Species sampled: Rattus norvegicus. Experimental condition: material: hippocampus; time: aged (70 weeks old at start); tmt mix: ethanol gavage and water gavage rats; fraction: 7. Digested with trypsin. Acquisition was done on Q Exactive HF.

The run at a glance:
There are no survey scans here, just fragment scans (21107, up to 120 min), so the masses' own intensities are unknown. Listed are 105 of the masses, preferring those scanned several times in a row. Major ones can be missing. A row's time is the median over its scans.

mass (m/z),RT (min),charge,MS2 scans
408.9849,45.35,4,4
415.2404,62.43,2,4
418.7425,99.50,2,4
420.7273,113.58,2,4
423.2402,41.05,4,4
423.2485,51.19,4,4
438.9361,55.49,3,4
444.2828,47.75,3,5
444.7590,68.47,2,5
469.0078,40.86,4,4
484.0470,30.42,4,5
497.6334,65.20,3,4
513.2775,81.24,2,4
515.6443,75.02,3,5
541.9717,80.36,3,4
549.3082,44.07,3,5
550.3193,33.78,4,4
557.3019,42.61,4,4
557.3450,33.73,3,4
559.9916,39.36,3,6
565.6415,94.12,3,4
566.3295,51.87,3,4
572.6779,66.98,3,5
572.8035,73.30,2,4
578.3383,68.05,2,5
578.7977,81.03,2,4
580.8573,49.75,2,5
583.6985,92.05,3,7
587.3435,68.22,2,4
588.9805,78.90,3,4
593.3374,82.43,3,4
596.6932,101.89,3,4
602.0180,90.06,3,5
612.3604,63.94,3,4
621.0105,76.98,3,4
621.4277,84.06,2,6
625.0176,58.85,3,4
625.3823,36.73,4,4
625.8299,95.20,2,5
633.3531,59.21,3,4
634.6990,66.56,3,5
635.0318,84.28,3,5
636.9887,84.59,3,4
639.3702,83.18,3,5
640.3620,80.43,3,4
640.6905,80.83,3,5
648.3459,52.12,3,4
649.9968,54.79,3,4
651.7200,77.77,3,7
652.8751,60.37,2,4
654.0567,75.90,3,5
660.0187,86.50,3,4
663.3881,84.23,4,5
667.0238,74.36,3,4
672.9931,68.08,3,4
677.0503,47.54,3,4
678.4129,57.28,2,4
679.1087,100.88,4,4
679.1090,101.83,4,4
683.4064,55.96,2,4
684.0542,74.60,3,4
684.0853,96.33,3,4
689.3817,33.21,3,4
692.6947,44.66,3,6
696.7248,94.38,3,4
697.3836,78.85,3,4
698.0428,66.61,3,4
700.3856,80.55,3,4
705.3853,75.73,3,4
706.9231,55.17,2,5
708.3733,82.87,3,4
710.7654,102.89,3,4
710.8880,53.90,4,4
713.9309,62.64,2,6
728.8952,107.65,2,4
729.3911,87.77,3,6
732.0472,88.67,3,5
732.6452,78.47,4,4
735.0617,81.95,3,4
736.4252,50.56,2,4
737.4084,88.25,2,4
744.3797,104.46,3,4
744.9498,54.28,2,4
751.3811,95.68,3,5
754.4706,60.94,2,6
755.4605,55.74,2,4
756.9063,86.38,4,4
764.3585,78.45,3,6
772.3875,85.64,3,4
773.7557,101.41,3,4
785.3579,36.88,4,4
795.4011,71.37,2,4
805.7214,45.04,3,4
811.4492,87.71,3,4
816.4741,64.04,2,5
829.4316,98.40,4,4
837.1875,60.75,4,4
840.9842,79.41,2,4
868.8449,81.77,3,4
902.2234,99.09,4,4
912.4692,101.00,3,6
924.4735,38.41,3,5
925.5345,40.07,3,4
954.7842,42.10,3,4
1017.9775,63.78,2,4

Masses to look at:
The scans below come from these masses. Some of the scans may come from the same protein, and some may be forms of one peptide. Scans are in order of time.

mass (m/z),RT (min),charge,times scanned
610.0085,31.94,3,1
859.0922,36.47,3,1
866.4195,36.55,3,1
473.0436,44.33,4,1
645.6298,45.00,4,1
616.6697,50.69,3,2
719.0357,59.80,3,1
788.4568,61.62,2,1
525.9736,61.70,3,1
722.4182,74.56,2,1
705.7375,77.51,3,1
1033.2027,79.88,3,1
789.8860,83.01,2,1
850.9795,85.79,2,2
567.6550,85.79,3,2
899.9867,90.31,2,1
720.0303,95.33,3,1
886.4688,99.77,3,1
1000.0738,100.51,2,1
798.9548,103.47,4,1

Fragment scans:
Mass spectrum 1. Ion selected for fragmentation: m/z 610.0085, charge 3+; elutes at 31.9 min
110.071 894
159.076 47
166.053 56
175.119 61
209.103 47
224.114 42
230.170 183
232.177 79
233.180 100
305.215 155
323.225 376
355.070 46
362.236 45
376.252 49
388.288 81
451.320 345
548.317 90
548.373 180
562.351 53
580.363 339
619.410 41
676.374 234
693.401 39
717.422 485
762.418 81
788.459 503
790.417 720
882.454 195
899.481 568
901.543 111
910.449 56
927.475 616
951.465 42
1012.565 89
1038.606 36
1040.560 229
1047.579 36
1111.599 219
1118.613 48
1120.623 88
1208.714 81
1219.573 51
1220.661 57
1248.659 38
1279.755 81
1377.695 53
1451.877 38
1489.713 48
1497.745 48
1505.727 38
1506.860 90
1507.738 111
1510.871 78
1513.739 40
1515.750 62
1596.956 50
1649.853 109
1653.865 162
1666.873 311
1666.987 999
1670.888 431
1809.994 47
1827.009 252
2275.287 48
Proposed peptide: [+304.2071]-GWQNHLAHEK[+304.2071]
Est. probability: 0.99
Explained peaks:
- Imm-H, 110.071
- internal-AH, 209.103
- cleaved tag, 305.215
- b1, 362.236
- y1, 451.320
- b2, 548.317
- y2-H2O, 562.351
- y2, 580.363
- b3, 676.374
- y3, 717.422
- a4, 762.418
- y4, 788.459
- b4, 790.417
- a5, 899.481
- y5, 901.543
- b5-NH3, 910.449
- b5, 927.475
- a6, 1012.565
- y6, 1038.606
- b6, 1040.560
- b7, 1111.599
- a8, 1220.661
- b8, 1248.659
- b9, 1377.695

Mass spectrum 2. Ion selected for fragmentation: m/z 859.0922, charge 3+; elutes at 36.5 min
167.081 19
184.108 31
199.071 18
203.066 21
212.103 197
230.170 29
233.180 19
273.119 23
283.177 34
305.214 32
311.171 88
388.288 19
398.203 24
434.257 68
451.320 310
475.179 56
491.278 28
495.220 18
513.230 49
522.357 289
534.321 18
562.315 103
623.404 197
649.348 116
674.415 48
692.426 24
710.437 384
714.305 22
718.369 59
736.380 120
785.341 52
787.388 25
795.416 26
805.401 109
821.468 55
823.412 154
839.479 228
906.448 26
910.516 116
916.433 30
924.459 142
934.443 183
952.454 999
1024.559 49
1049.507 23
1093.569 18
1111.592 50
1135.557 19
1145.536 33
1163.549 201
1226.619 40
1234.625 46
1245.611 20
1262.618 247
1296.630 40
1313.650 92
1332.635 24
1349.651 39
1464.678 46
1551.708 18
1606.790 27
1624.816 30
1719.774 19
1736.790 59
Proposed peptide: [+304.2071]-EGASSSEPNVSDSNAESTAK[+304.2071]
Est. probability: 0.99
Explained peaks:
- internal-PN-CO, 184.108
- internal-SD, 203.066
- internal-PN, 212.103
- internal-SNA, 273.119
- cleaved tag, 305.214
- internal-PNV, 311.171
- internal-PNVS, 398.203
- b1, 434.257
- y1, 451.320
- b2, 491.278
- internal-PNVSD, 513.230
- y2, 522.357
- a3, 534.321
- b3, 562.315
- y3, 623.404
- b4, 649.348
- y4-H2O, 692.426
- y4, 710.437
- b5-H2O, 718.369
- b5, 736.380
- a6, 795.416
- b6-H2O, 805.401
- y5-H2O, 821.468
- b6, 823.412
- y5, 839.479
- y6, 910.516
- a7, 924.459
- b7-H2O, 934.443
- b7, 952.454
- y7, 1024.559
- b8, 1049.507
- y8, 1111.592
- a9, 1135.557
- b9-H2O, 1145.536
- b9, 1163.549
- y9, 1226.619
- a10, 1234.625
- b10, 1262.618
- y10-NH3, 1296.630
- y10, 1313.650
- b11-NH3, 1332.635
- b11, 1349.651
- b12, 1464.678
- b13, 1551.708
- y13-NH3, 1606.790
- b15-NH3, 1719.774
- b15, 1736.790

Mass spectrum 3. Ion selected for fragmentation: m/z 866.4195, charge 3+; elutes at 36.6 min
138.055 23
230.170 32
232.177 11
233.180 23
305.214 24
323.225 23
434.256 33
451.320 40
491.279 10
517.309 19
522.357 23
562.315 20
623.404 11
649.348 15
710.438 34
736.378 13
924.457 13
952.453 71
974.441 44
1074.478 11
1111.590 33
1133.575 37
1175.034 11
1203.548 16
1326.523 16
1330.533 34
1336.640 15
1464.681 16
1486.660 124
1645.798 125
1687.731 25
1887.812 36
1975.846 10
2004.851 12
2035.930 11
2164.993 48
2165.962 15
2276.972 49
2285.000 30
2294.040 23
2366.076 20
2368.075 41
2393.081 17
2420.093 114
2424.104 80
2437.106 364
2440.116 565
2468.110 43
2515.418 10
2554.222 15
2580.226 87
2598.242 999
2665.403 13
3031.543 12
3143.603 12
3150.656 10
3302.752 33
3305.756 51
Compared with scan 2, this peptide measures about 21.98 Da heavier. The peaks in common include scan 2's b4, b5, b7, y1, y2, y3, y4 and y8. Moved by the same mass: scan 2's b12 to 1486.660.
Proposed peptide: [+304.2071]-EGASSSEPNVSDSNAESTAK[+304.2071] with a sodium ion in place of a proton (+21.982 Da); the site is not settled
Est. probability: 0.90
Explained peaks:
- cleaved tag, 305.214
- b1, 434.256
- y1, 451.320
- b2, 491.279
- y2, 522.357
- b3, 562.315
- y3, 623.404
- b4, 649.348
- y4, 710.438
- b5, 736.378
- a7, 924.457
- b7, 952.453
- y8, 1111.590
- b12, 1486.660
- y13, 1645.798
- b14, 1687.731
- b16, 1887.812
- y17, 2035.930

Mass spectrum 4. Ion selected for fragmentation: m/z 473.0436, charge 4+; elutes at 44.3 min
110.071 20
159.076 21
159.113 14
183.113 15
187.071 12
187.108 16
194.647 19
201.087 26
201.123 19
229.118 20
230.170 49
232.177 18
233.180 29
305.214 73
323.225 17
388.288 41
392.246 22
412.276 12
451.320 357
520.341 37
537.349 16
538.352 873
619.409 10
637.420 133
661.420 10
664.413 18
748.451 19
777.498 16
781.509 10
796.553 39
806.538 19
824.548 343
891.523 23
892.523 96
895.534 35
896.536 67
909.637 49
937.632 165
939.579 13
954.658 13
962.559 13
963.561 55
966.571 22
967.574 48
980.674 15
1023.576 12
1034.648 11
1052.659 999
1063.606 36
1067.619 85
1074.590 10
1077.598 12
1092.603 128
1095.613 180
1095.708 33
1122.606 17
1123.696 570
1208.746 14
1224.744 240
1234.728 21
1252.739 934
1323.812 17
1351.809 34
Proposed peptide: [+304.2071]-SK[+304.2071]LDAEVSK[+304.2071]
Est. probability: 0.99
Explained peaks:
- internal-DA-CO, 159.076
- internal-VS-CO, 159.113
- internal-DA, 187.071
- internal-VS, 187.108
- internal-AE, 201.087
- internal-LD-CO, 201.123
- internal-LD, 229.118
- cleaved tag, 305.214
- b1, 392.246
- y1, 451.320
- y2-H2O, 520.341
- y2, 538.352
- y3-H2O, 619.409
- y3, 637.420
- internal-K[+304.2071]LD, 661.420
- y4-H2O, 748.451
- a2, 796.553
- b2-H2O, 806.538
- b2, 824.548
- a3, 909.637
- b3, 937.632
- b4-H2O, 1034.648
- b4, 1052.659
- a5, 1095.708
- b5, 1123.696
- a6, 1224.744
- b6-H2O, 1234.728
- b6, 1252.739
- a7, 1323.812
- b7, 1351.809

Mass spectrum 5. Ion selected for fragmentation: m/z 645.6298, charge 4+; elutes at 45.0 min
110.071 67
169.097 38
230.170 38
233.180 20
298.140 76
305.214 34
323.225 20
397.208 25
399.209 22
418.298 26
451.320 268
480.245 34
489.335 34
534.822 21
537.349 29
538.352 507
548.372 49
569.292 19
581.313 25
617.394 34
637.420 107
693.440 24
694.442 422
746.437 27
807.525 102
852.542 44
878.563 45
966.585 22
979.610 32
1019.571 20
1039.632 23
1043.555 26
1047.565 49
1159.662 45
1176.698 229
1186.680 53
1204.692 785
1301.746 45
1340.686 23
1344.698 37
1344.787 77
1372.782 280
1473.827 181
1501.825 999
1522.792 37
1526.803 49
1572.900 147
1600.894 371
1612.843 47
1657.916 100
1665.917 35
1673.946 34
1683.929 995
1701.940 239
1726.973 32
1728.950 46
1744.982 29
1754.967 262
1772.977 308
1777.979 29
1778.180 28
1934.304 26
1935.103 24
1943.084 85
Proposed peptide: [+304.2071]-K[+304.2071]DNTHPAEVTALGVSK[+304.2071]
Est. probability: 0.99
Explained peaks:
- Imm-H, 110.071
- internal-PA, 169.097
- internal-PAE, 298.140
- cleaved tag, 305.214
- internal-PAEV, 397.208
- y1, 451.320
- y2, 538.352
- internal-PAEVTA, 569.292
- y3, 637.420
- y4, 694.442
- y5, 807.525
- b2, 852.542
- y6, 878.563
- b3, 966.585
- y7, 979.610
- a5, 1176.698
- b5-H2O, 1186.680
- b5, 1204.692
- b6, 1301.746
- a7, 1344.787
- b7, 1372.782
- a8, 1473.827
- b8, 1501.825
- a9, 1572.900
- b9, 1600.894
- a10, 1673.946
- b10-H2O, 1683.929
- b10, 1701.940
- a11, 1744.982
- b11-H2O, 1754.967
- b11, 1772.977
- b13, 1943.084

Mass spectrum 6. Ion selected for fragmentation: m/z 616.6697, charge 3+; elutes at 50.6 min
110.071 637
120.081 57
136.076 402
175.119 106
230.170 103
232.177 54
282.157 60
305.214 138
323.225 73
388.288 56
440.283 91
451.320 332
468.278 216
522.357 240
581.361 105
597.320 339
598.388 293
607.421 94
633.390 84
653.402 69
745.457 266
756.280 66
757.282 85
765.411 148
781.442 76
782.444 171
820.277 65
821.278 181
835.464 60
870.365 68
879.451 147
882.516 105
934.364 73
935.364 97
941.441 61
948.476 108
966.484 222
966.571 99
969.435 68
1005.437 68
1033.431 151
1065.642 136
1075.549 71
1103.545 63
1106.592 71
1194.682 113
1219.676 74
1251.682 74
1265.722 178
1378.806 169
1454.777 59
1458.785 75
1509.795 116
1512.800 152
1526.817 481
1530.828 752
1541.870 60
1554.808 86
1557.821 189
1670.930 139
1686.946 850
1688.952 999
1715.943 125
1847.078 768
Proposed peptide: [+304.2071]-YEPANSHFFK[+304.2071]
Est. probability: 0.99
Explained peaks:
- Imm-H, 110.071
- Imm-F, 120.081
- Imm-Y, 136.076
- cleaved tag, 305.214
- a1, 440.283
- y1, 451.320
- b1, 468.278
- y2-NH3, 581.361
- b2, 597.320
- y2, 598.388
- y3, 745.457
- b4, 765.411
- b5, 879.451
- y4, 882.516
- b6-H2O, 948.476
- b6, 966.484
- a7, 1075.549
- b7, 1103.545
- y8, 1251.682

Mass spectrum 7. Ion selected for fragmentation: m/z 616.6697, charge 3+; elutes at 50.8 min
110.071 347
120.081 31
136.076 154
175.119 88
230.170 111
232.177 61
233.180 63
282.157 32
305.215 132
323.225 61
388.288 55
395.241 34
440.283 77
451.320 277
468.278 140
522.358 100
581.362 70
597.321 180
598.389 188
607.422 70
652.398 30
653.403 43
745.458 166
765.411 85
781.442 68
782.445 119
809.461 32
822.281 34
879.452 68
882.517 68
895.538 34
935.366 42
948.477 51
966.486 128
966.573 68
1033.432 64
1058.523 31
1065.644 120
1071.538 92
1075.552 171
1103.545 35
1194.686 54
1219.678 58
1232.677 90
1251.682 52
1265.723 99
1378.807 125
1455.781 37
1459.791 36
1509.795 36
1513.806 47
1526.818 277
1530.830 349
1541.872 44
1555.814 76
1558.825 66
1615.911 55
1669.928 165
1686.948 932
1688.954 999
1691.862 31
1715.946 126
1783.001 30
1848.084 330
Same precursor as scan 6 and at about the same time. The peaks in common include that scan's b5, b6, b7, y1, y2, y3, y4 and y8.
Proposed peptide: [+304.2071]-YEPANSHFFK[+304.2071]
Est. probability: 0.99
Explained peaks:
- Imm-H, 110.071
- Imm-F, 120.081
- Imm-Y, 136.076
- cleaved tag, 305.215
- a1, 440.283
- y1, 451.320
- b1, 468.278
- y2-NH3, 581.362
- b2, 597.321
- y2, 598.389
- y3, 745.458
- b4, 765.411
- b5, 879.452
- y4, 882.517
- b6-H2O, 948.477
- b6, 966.486
- a7, 1075.552
- b7, 1103.545
- y8, 1251.682

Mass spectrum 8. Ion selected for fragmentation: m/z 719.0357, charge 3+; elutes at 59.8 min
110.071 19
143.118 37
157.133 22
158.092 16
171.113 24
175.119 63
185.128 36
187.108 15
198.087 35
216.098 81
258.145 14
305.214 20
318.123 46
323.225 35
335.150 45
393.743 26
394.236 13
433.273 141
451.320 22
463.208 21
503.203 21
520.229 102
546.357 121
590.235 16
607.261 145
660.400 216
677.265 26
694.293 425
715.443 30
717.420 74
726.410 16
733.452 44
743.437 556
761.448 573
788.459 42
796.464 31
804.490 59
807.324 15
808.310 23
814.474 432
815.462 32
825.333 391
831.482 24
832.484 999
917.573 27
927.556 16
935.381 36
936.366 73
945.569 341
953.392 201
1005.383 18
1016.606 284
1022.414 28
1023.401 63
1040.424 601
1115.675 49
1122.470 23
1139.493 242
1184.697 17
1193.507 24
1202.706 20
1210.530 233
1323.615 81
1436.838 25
Proposed peptide: [+304.2071]-QLNTAIAVSQMSSGQC[+57.0215]R
Est. probability: 0.99
Explained peaks:
- internal-AV-CO, 143.118
- internal-AI-CO, 157.133
- y1-NH3, 158.092
- internal-AV, 171.113
- y1, 175.119
- internal-AI, 185.128
- internal-VS, 187.108
- internal-NT-H2O, 198.087
- internal-NT, 216.098
- internal-AVS, 258.145
- cleaved tag, 305.214
- y2-NH3, 318.123
- y2, 335.150
- b1, 433.273
- y3, 463.208
- y4-NH3, 503.203
- y4, 520.229
- b2, 546.357
- y5-NH3, 590.235
- y5, 607.261
- b3, 660.400
- y6-NH3, 677.265
- y6, 694.293
- a4, 733.452
- b4-H2O, 743.437
- b4, 761.448
- a5, 804.490
- y7-H2O, 807.324
- y7-NH3, 808.310
- b5-H2O, 814.474
- b5-NH3, 815.462
- y7, 825.333
- b5, 832.484
- a6, 917.573
- b6-H2O, 927.556
- y8-H2O, 935.381
- y8-NH3, 936.366
- b6, 945.569
- y8, 953.392
- b7, 1016.606
- y9-H2O, 1022.414
- y9-NH3, 1023.401
- y9, 1040.424
- b8, 1115.675
- y10-NH3, 1122.470
- y10, 1139.493
- b9-H2O, 1184.697
- y11-NH3, 1193.507
- b9, 1202.706
- y11, 1210.530
- y12, 1323.615

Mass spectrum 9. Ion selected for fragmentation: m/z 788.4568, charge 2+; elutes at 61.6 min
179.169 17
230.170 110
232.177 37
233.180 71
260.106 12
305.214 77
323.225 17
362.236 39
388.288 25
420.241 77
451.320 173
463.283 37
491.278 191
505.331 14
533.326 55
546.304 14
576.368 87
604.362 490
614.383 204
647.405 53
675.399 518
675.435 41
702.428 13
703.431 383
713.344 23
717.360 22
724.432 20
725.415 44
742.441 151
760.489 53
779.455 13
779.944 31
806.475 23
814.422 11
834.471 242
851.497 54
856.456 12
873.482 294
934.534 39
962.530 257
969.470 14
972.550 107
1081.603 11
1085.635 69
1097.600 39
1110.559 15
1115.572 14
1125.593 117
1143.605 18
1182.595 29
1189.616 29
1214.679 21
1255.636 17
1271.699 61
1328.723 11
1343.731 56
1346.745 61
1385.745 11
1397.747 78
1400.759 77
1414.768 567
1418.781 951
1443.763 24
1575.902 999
Proposed peptide: [+304.2071]-GELVMQYK[+304.2071]
Est. probability: 0.99
Explained peaks:
- cleaved tag, 305.214
- b1, 362.236
- y1, 451.320
- a2, 463.283
- b2, 491.278
- a3, 576.368
- b3, 604.362
- y2, 614.383
- a4, 675.435
- b4, 703.431
- y3-H2O, 724.432
- y3-NH3, 725.415
- y3, 742.441
- precursor-H2O^2+, 779.455
- precursor-NH3^2+, 779.944
- a5, 806.475
- b5, 834.471
- y4-NH3, 856.456
- y4, 873.482
- a6, 934.534
- b6, 962.530
- y5, 972.550
- y6, 1085.635
- a7, 1097.600
- b7, 1125.593
- y7, 1214.679
- precursor, 1575.902

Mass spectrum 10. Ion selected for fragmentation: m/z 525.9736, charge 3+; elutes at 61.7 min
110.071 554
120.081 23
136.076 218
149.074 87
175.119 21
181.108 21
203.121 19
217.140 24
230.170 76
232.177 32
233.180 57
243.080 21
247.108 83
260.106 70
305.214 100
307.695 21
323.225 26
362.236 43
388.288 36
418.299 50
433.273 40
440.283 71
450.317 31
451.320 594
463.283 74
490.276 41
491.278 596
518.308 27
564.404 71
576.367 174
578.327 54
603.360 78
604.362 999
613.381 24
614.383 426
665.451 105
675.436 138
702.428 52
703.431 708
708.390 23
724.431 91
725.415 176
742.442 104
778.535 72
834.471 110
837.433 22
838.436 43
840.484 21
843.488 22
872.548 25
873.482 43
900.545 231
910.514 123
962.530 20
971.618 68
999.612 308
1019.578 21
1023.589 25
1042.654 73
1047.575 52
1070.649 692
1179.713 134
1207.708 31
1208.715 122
The same neutral mass as scan 9, at another charge and at about the same time. The peaks in common include scan 9's b3, b4, b5, b6, y1, y2, y3 and y4.
Proposed peptide: [+304.2071]-GELVMQYK[+304.2071]
Est. probability: 0.99
Explained peaks:
- Imm-Y, 136.076
- internal-MQ, 260.106
- cleaved tag, 305.214
- y2^2+, 307.695
- b1, 362.236
- y1, 451.320
- a2, 463.283
- b2, 491.278
- a3, 576.367
- b3, 604.362
- y2, 614.383
- a4, 675.436
- b4, 703.431
- y3-H2O, 724.431
- y3-NH3, 725.415
- y3, 742.442
- b5, 834.471
- y4, 873.482
- b6, 962.530

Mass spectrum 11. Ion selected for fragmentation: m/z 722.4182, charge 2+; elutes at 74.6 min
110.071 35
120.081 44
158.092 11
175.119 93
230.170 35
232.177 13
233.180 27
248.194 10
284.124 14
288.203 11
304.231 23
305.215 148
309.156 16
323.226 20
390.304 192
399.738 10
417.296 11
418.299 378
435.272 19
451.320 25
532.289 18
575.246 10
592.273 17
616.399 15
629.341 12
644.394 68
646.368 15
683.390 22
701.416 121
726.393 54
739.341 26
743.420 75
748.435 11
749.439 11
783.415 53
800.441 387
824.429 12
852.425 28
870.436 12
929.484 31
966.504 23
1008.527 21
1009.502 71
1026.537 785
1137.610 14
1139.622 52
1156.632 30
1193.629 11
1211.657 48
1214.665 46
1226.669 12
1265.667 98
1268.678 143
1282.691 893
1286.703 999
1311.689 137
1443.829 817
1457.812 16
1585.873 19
Proposed peptide: [+304.2071]-LPEGPPNFLR
Est. probability: 0.99
Explained peaks:
- Imm-F, 120.081
- y1-NH3, 158.092
- y1, 175.119
- internal-PEG, 284.124
- y2, 288.203
- cleaved tag, 305.215
- internal-PPN, 309.156
- a1, 390.304
- b1, 418.299
- y3, 435.272
- y4-NH3, 532.289
- internal-PEGPPN, 592.273
- a3, 616.399
- y5-NH3, 629.341
- b3, 644.394
- y5, 646.368
- b4, 701.416
- y6-NH3, 726.393
- y6, 743.420
- y7-NH3, 783.415
- y7, 800.441
- y8, 929.484
- y9-H2O, 1008.527
- y9-NH3, 1009.502
- y9, 1026.537
- b8, 1156.632
- precursor, 1443.829

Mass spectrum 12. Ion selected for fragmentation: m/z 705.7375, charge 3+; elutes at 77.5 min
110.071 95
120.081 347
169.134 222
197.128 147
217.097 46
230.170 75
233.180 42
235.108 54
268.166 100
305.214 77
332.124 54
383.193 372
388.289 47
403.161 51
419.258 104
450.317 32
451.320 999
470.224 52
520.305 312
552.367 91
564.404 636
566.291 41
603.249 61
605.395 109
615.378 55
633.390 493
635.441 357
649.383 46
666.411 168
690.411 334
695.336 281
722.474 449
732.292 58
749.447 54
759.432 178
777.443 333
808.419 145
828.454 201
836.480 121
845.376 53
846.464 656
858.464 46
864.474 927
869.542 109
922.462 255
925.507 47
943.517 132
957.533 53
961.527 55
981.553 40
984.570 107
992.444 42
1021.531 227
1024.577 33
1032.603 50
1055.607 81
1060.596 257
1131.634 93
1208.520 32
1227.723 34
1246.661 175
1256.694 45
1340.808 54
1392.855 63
Proposed peptide: [+304.2071]-NTIGSSPVADFSAIK[+304.2071]
Est. probability: 0.99
Explained peaks:
- Imm-F, 120.081
- internal-PV-CO, 169.134
- internal-PV, 197.128
- internal-FS-H2O, 217.097
- internal-FS, 235.108
- internal-PVA, 268.166
- cleaved tag, 305.214
- internal-PVAD, 383.193
- b1, 419.258
- y1, 451.320
- b2, 520.305
- y2, 564.404
- a3, 605.395
- b3-H2O, 615.378
- b3, 633.390
- y3, 635.441
- b4, 690.411
- y4, 722.474
- a5, 749.447
- b5-H2O, 759.432
- b5, 777.443
- a6, 836.480
- b6-H2O, 846.464
- b6, 864.474
- y5, 869.542
- b7-H2O, 943.517
- b7, 961.527
- y6, 984.570
- a8, 1032.603
- y7, 1055.607
- b8, 1060.596
- b9, 1131.634
- b10, 1246.661

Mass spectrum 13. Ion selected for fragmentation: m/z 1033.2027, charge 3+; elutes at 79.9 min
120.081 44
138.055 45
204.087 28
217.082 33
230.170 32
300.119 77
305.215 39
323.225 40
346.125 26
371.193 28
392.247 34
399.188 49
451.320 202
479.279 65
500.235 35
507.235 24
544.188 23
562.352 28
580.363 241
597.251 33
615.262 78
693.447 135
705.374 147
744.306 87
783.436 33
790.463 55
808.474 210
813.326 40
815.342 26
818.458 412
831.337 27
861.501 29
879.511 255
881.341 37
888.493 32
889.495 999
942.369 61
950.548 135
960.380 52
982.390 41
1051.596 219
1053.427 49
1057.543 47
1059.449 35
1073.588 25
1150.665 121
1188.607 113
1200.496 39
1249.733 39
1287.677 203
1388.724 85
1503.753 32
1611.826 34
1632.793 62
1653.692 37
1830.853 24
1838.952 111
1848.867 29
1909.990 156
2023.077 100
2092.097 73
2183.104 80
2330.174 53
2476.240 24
Proposed peptide: [+304.2071]-SSPEIAPSDVTDESEVVTAADIEK[+304.2071]
Est. probability: 0.99
Explained peaks:
- internal-TD, 217.082
- internal-PSD, 300.119
- cleaved tag, 305.215
- internal-TDE, 346.125
- internal-AADI, 371.193
- b1, 392.247
- internal-PSDV, 399.188
- y1, 451.320
- b2, 479.279
- internal-PSDVT, 500.235
- y2-H2O, 562.352
- y2, 580.363
- internal-PSDVTD, 615.262
- y3, 693.447
- b4, 705.374
- y4-H2O, 790.463
- y4, 808.474
- b5, 818.458
- y5-H2O, 861.501
- y5, 879.511
- b6, 889.495
- y6, 950.548
- y7, 1051.596
- b8, 1073.588
- y8, 1150.665
- b9, 1188.607
- y9, 1249.733
- b10, 1287.677
- b11, 1388.724
- b12, 1503.753
- b13, 1632.793
- b15-H2O, 1830.853
- b15, 1848.867
- y15, 1909.990

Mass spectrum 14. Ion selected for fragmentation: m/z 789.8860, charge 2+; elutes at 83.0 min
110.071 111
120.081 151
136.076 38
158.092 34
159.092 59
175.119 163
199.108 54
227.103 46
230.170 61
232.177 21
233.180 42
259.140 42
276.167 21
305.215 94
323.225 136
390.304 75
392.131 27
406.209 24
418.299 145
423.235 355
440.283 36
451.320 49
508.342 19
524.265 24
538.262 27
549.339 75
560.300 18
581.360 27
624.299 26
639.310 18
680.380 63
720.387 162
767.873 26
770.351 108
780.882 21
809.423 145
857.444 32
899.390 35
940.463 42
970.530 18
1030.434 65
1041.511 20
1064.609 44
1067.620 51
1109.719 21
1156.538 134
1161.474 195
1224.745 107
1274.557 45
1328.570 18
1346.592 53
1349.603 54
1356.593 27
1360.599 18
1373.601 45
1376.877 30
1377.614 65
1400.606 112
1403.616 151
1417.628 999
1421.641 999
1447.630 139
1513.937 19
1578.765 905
Proposed peptide: [+304.2071]-IMMEMTDFTR
Est. probability: 0.99
Explained peaks:
- Imm-F, 120.081
- y1-NH3, 158.092
- y1, 175.119
- y2-NH3, 259.140
- y2, 276.167
- cleaved tag, 305.215
- a1, 390.304
- internal-MME, 392.131
- y3-NH3, 406.209
- b1, 418.299
- y3, 423.235
- y4, 538.262
- b2, 549.339
- y5, 639.310
- b3, 680.380
- y6, 770.351
- precursor-H2O^2+, 780.882
- b4, 809.423
- y7, 899.390
- b5, 940.463
- y8, 1030.434
- b6, 1041.511
- b7, 1156.538
- y9, 1161.474
- precursor, 1578.765

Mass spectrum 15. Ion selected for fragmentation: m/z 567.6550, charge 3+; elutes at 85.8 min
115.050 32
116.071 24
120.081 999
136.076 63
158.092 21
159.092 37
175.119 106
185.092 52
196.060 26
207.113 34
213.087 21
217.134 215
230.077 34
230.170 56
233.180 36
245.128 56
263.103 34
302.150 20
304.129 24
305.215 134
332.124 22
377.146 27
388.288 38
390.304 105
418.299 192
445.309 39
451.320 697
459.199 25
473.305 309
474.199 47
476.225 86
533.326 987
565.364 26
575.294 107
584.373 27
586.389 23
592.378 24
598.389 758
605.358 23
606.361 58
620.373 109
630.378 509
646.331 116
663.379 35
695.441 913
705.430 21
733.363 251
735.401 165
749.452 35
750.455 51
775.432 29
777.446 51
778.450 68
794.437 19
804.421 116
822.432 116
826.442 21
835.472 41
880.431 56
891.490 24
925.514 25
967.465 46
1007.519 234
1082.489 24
Proposed peptide: [+304.2071]-IDPFGGDPFK[+304.2071]
Est. probability: 0.99
Explained peaks:
- internal-GG, 115.050
- Imm-F, 120.081
- internal-DP-CO, 185.092
- internal-DP, 213.087
- internal-PF-CO, 217.134
- internal-GGD, 230.077
- internal-PF, 245.128
- internal-PFG, 302.150
- cleaved tag, 305.215
- internal-FGGD, 377.146
- a1, 390.304
- b1, 418.299
- y1, 451.320
- internal-PFGGD, 474.199
- b2, 533.326
- y2, 598.389
- b3, 630.378
- y3, 695.441
- a4, 749.452
- b4, 777.446
- b6, 891.490

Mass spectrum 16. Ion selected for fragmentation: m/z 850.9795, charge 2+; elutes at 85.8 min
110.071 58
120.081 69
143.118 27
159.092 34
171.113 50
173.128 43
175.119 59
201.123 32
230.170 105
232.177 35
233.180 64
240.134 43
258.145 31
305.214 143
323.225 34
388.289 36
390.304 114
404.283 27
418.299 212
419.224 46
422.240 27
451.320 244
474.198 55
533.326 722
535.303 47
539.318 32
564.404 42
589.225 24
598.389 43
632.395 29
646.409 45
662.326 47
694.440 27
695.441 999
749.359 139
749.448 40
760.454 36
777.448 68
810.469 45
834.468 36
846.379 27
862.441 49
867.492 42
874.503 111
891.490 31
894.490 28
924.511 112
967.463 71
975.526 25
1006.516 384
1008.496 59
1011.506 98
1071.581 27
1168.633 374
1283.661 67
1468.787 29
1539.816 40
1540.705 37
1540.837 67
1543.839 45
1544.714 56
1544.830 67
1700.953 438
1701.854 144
The same neutral mass as scan 15, at another charge and at about the same time. Recurring here: scan 15's b1, b2, b4, b6, y1, y2 and y3.
Proposed peptide: [+304.2071]-IDPFGGDPFK[+304.2071]
Est. probability: 0.99
Explained peaks:
- Imm-F, 120.081
- cleaved tag, 305.214
- a1, 390.304
- b1, 418.299
- y1, 451.320
- internal-PFGGD, 474.198
- b2, 533.326
- y2, 598.389
- y3, 695.441
- a4, 749.448
- b4, 777.448
- y4, 810.469
- b5, 834.468
- y5, 867.492
- b6, 891.490
- y6, 924.511
- b7, 1006.516
- y7, 1071.581
- y8, 1168.633
- y9, 1283.661
- precursor, 1700.953

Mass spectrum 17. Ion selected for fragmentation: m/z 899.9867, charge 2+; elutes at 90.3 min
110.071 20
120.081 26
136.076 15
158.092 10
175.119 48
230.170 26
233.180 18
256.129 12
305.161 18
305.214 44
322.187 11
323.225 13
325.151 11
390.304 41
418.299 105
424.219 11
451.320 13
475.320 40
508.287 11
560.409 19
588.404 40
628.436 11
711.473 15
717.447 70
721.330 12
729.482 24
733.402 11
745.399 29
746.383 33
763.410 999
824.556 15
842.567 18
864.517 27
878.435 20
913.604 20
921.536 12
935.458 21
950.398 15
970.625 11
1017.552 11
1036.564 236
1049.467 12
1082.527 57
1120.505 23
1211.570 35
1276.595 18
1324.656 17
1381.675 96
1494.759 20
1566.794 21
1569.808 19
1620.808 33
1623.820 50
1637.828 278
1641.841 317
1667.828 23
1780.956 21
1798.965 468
Proposed peptide: [+304.2071]-LGLEFGDPASSVFR
Est. probability: 0.99
Explained peaks:
- Imm-F, 120.081
- y1-NH3, 158.092
- y1, 175.119
- internal-PAS, 256.129
- y2-NH3, 305.161
- cleaved tag, 305.214
- y2, 322.187
- a1, 390.304
- b1, 418.299
- b2, 475.320
- y4, 508.287
- a3, 560.409
- b3, 588.404
- b4, 717.447
- y7-H2O, 745.399
- y7-NH3, 746.383
- y7, 763.410
- b5, 864.517
- y8, 878.435
- b6, 921.536
- y9, 935.458
- b7, 1036.564
- y10, 1082.527
- y11, 1211.570
- y12, 1324.656
- y13, 1381.675
- precursor, 1798.965
Apparently also in the isolation window: [+304.2071]-LPLTLAGASYEGVAVNDC[+57.0215]IESGR, charge 3, m/z 899.47; its peaks: b3 628.436, y6 721.330, b4 729.482, b5 842.567, b6 913.604, y8 950.398, b7 970.625, y9 1049.467, y10 1120.505, y12 1276.595

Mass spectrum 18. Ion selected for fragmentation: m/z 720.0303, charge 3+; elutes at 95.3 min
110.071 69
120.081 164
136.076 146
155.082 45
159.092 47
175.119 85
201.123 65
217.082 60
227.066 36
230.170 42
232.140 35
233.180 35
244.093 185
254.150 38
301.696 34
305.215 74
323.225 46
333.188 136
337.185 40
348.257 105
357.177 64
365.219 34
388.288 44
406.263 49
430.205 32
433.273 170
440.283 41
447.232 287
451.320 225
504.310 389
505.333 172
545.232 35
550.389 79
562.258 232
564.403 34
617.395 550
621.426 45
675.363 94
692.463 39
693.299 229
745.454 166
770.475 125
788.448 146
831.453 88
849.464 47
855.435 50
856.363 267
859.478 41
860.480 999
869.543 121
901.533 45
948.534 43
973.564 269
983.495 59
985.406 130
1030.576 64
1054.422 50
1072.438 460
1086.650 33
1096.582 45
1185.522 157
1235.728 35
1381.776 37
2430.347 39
Proposed peptide: [+304.2071]-QALQDLLSEYMN[+0.9840]NTGR
Est. probability: 0.98
Explained peaks:
- Imm-Y, 136.076
- y1, 175.119
- internal-LS, 201.123
- internal-SE, 217.082
- y2, 232.140
- internal-QD, 244.093
- cleaved tag, 305.215
- y3, 333.188
- internal-LQD, 357.177
- y4-NH3, 430.205
- b1, 433.273
- y4, 447.232
- b2, 504.310
- y5-NH3, 545.232
- y5, 562.258
- b3, 617.395
- y6, 693.299
- b4, 745.454
- y7, 856.363
- b5, 860.480
- b6, 973.564
- y8, 985.406
- y9-H2O, 1054.422
- y9, 1072.438
- b7, 1086.650
- y10, 1185.522

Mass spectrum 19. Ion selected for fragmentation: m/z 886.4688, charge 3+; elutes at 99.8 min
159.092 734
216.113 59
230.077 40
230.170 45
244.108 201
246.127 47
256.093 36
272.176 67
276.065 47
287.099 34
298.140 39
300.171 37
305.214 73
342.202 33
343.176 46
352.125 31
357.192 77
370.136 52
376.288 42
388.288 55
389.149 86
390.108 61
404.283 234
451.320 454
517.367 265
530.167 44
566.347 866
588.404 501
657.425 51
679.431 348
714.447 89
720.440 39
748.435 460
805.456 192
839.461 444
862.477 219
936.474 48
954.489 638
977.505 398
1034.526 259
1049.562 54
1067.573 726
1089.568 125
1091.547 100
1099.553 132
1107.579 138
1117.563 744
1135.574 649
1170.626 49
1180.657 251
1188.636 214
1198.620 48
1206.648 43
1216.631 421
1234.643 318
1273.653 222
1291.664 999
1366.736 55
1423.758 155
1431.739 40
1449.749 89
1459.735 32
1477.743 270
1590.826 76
Proposed peptide: [+304.2071]-VLAC[+57.0215]GGDGTVGWILDC[+57.0215]IDK[+304.2071]
Est. probability: 0.99
Explained peaks:
- Imm-W, 159.092
- internal-GW-CO, 216.113
- internal-GGD, 230.077
- internal-GW, 244.108
- internal-WI-CO, 272.176
- internal-DC[+57.0215], 276.065
- internal-GGDG, 287.099
- internal-WI, 300.171
- cleaved tag, 305.214
- internal-ILD, 342.202
- internal-VGW, 343.176
- internal-GWI, 357.192
- a1, 376.288
- internal-LDC[+57.0215], 389.149
- internal-C[+57.0215]GGD, 390.108
- b1, 404.283
- y1, 451.320
- b2, 517.367
- y2, 566.347
- b3, 588.404
- y3, 679.431
- a4, 720.440
- b4, 748.435
- b5, 805.456
- y4, 839.461
- b6, 862.477
- y5-H2O, 936.474
- y5, 954.489
- b7, 977.505
- b8, 1034.526
- y6-H2O, 1049.562
- y6, 1067.573
- a9, 1107.579
- b9-H2O, 1117.563
- b9, 1135.574
- y7, 1180.657
- a10, 1206.648
- b10-H2O, 1216.631
- b10, 1234.643
- b11-H2O, 1273.653
- b11, 1291.664
- y8, 1366.736
- y9, 1423.758
- a12, 1449.749
- b12-H2O, 1459.735
- b12, 1477.743
- b13, 1590.826

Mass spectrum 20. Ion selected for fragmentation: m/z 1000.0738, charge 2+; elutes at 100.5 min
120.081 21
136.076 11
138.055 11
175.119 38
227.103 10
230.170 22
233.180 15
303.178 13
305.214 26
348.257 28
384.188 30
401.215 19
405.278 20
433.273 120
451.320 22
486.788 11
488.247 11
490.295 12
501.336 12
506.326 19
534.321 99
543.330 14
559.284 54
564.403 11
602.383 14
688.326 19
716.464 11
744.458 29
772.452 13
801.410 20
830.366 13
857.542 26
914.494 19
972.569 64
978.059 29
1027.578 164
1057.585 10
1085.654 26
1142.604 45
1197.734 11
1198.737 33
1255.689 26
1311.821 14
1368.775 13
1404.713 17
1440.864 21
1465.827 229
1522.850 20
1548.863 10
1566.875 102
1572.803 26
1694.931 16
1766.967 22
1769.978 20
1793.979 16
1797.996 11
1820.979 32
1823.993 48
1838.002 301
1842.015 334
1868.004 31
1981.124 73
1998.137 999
Proposed peptide: [+304.2071]-QTPLIDLLLEASPER
Est. probability: 0.99
Explained peaks:
- y1, 175.119
- cleaved tag, 305.214
- y3-NH3, 384.188
- y3, 401.215
- a1, 405.278
- b1, 433.273
- y4, 488.247
- a2, 506.326
- b2, 534.321
- y5, 559.284
- y6, 688.326
- a4, 716.464
- b4, 744.458
- y7, 801.410
- b5, 857.542
- y8, 914.494
- b6, 972.569
- y9, 1027.578
- b7, 1085.654
- y10, 1142.604
- b8, 1198.737
- y11, 1255.689
- b9, 1311.821
- y12, 1368.775
- b10, 1440.864
- y13, 1465.827
- y14-H2O, 1548.863
- y14, 1566.875

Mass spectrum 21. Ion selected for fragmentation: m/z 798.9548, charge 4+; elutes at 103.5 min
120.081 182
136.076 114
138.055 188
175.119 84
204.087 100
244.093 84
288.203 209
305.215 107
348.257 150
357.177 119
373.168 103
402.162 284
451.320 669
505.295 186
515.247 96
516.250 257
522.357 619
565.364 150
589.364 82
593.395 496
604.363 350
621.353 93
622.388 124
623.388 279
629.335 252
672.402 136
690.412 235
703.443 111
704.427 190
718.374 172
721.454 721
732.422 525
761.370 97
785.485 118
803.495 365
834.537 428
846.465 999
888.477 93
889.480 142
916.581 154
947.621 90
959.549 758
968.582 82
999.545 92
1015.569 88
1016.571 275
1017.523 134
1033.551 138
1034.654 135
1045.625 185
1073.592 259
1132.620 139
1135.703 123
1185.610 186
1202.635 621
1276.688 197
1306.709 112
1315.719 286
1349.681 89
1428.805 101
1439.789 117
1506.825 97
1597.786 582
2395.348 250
Proposed peptide: [+304.2071]-AEVQNLGGELIVSGLDSATSLIQAAK[+304.2071]
Est. probability: 0.99
Explained peaks:
- internal-GGE, 244.093
- cleaved tag, 305.215
- a1, 348.257
- internal-EVQ, 357.177
- y1, 451.320
- b2, 505.295
- y2, 522.357
- y3, 593.395
- b3, 604.363
- y4-H2O, 703.443
- y4-NH3, 704.427
- y4, 721.454
- b4, 732.422
- y5, 834.537
- b5, 846.465
- y6, 947.621
- b6, 959.549
- b7-NH3, 999.545
- b7, 1016.571
- y7, 1034.654
- b8, 1073.592
- y8, 1135.703
- b9-NH3, 1185.610
- b9, 1202.635
- b10, 1315.719
- b11, 1428.805

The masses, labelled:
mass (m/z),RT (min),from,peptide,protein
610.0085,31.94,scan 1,[+304.2071]-GWQNHLAHEK[+304.2071],Wdfy3
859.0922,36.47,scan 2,[+304.2071]-EGASSSEPNVSDSNAESTAK[+304.2071],Dgkg
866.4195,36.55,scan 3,"[+304.2071]-EGASSSEPNVSDSNAESTAK[+304.2071] plus a sodium ion in place of a proton (+21.982 Da), site not determined",Dgkg
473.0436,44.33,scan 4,[+304.2071]-SK[+304.2071]LDAEVSK[+304.2071],a variant or close relative of Ctnna2
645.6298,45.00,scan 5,[+304.2071]-K[+304.2071]DNTHPAEVTALGVSK[+304.2071],Wdfy3
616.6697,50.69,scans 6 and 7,[+304.2071]-YEPANSHFFK[+304.2071],Wdfy3
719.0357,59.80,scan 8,[+304.2071]-QLNTAIAVSQMSSGQC[+57.0215]R,Hip1r
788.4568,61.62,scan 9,[+304.2071]-GELVMQYK[+304.2071],Dgkg
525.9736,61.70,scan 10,[+304.2071]-GELVMQYK[+304.2071],Dgkg
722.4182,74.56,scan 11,[+304.2071]-LPEGPPNFLR,Hip1r
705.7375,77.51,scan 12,[+304.2071]-NTIGSSPVADFSAIK[+304.2071],Eps15
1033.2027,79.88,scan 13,[+304.2071]-SSPEIAPSDVTDESEVVTAADIEK[+304.2071],Eps15
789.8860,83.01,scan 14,[+304.2071]-IMMEMTDFTR,Ctnna2
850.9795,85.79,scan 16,[+304.2071]-IDPFGGDPFK[+304.2071],Eps15
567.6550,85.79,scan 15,[+304.2071]-IDPFGGDPFK[+304.2071],Eps15
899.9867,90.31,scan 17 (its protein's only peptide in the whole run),[+304.2071]-LGLEFGDPASSVFR,Pde12 (rests on one peptide)
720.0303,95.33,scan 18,[+304.2071]-QALQDLLSEYMN[+0.9840]NTGR,Ctnna2
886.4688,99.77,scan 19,[+304.2071]-VLAC[+57.0215]GGDGTVGWILDC[+57.0215]IDK[+304.2071],Dgkg
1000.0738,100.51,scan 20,[+304.2071]-QTPLIDLLLEASPER,Wdfy3
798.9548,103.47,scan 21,[+304.2071]-AEVQNLGGELIVSGLDSATSLIQAAK[+304.2071],Ctnna2

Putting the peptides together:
- Scans 1, 5, 6, 7 and 20: 4 peptides of WD repeat and FYVE domain-containing protein 3 (Wdfy3, A0A8I6A7K7). These scans cover residues 698-707, 1982-1996, 2247-2256 and 3404-3419 of its 3525 residues.
- Scans 2, 3, 9, 10 and 19: 3 peptides of Diacylglycerol kinase gamma (Dgkg, P49620). These scans cover residues 93-112, 415-422 and 484-502 of its 788 residues.
- Scans 4, 14, 18 and 21: 4 peptides of Catenin alpha-2 (Ctnna2, A0ABK0LEF9) or of its close relatives.
- Scans 8 and 11: 2 peptides of Huntingtin-interacting protein 1-related protein (Hip1r, Q99PW9). These scans cover residues 208-224 and 294-303 of its 1079 residues.
- Scans 12, 13, 15 and 16: 3 peptides of Epidermal growth factor receptor pathway substrate 15 (Eps15, A0A8I5YC99). These scans cover residues 355-369, 597-620 and 675-684 of its 933 residues.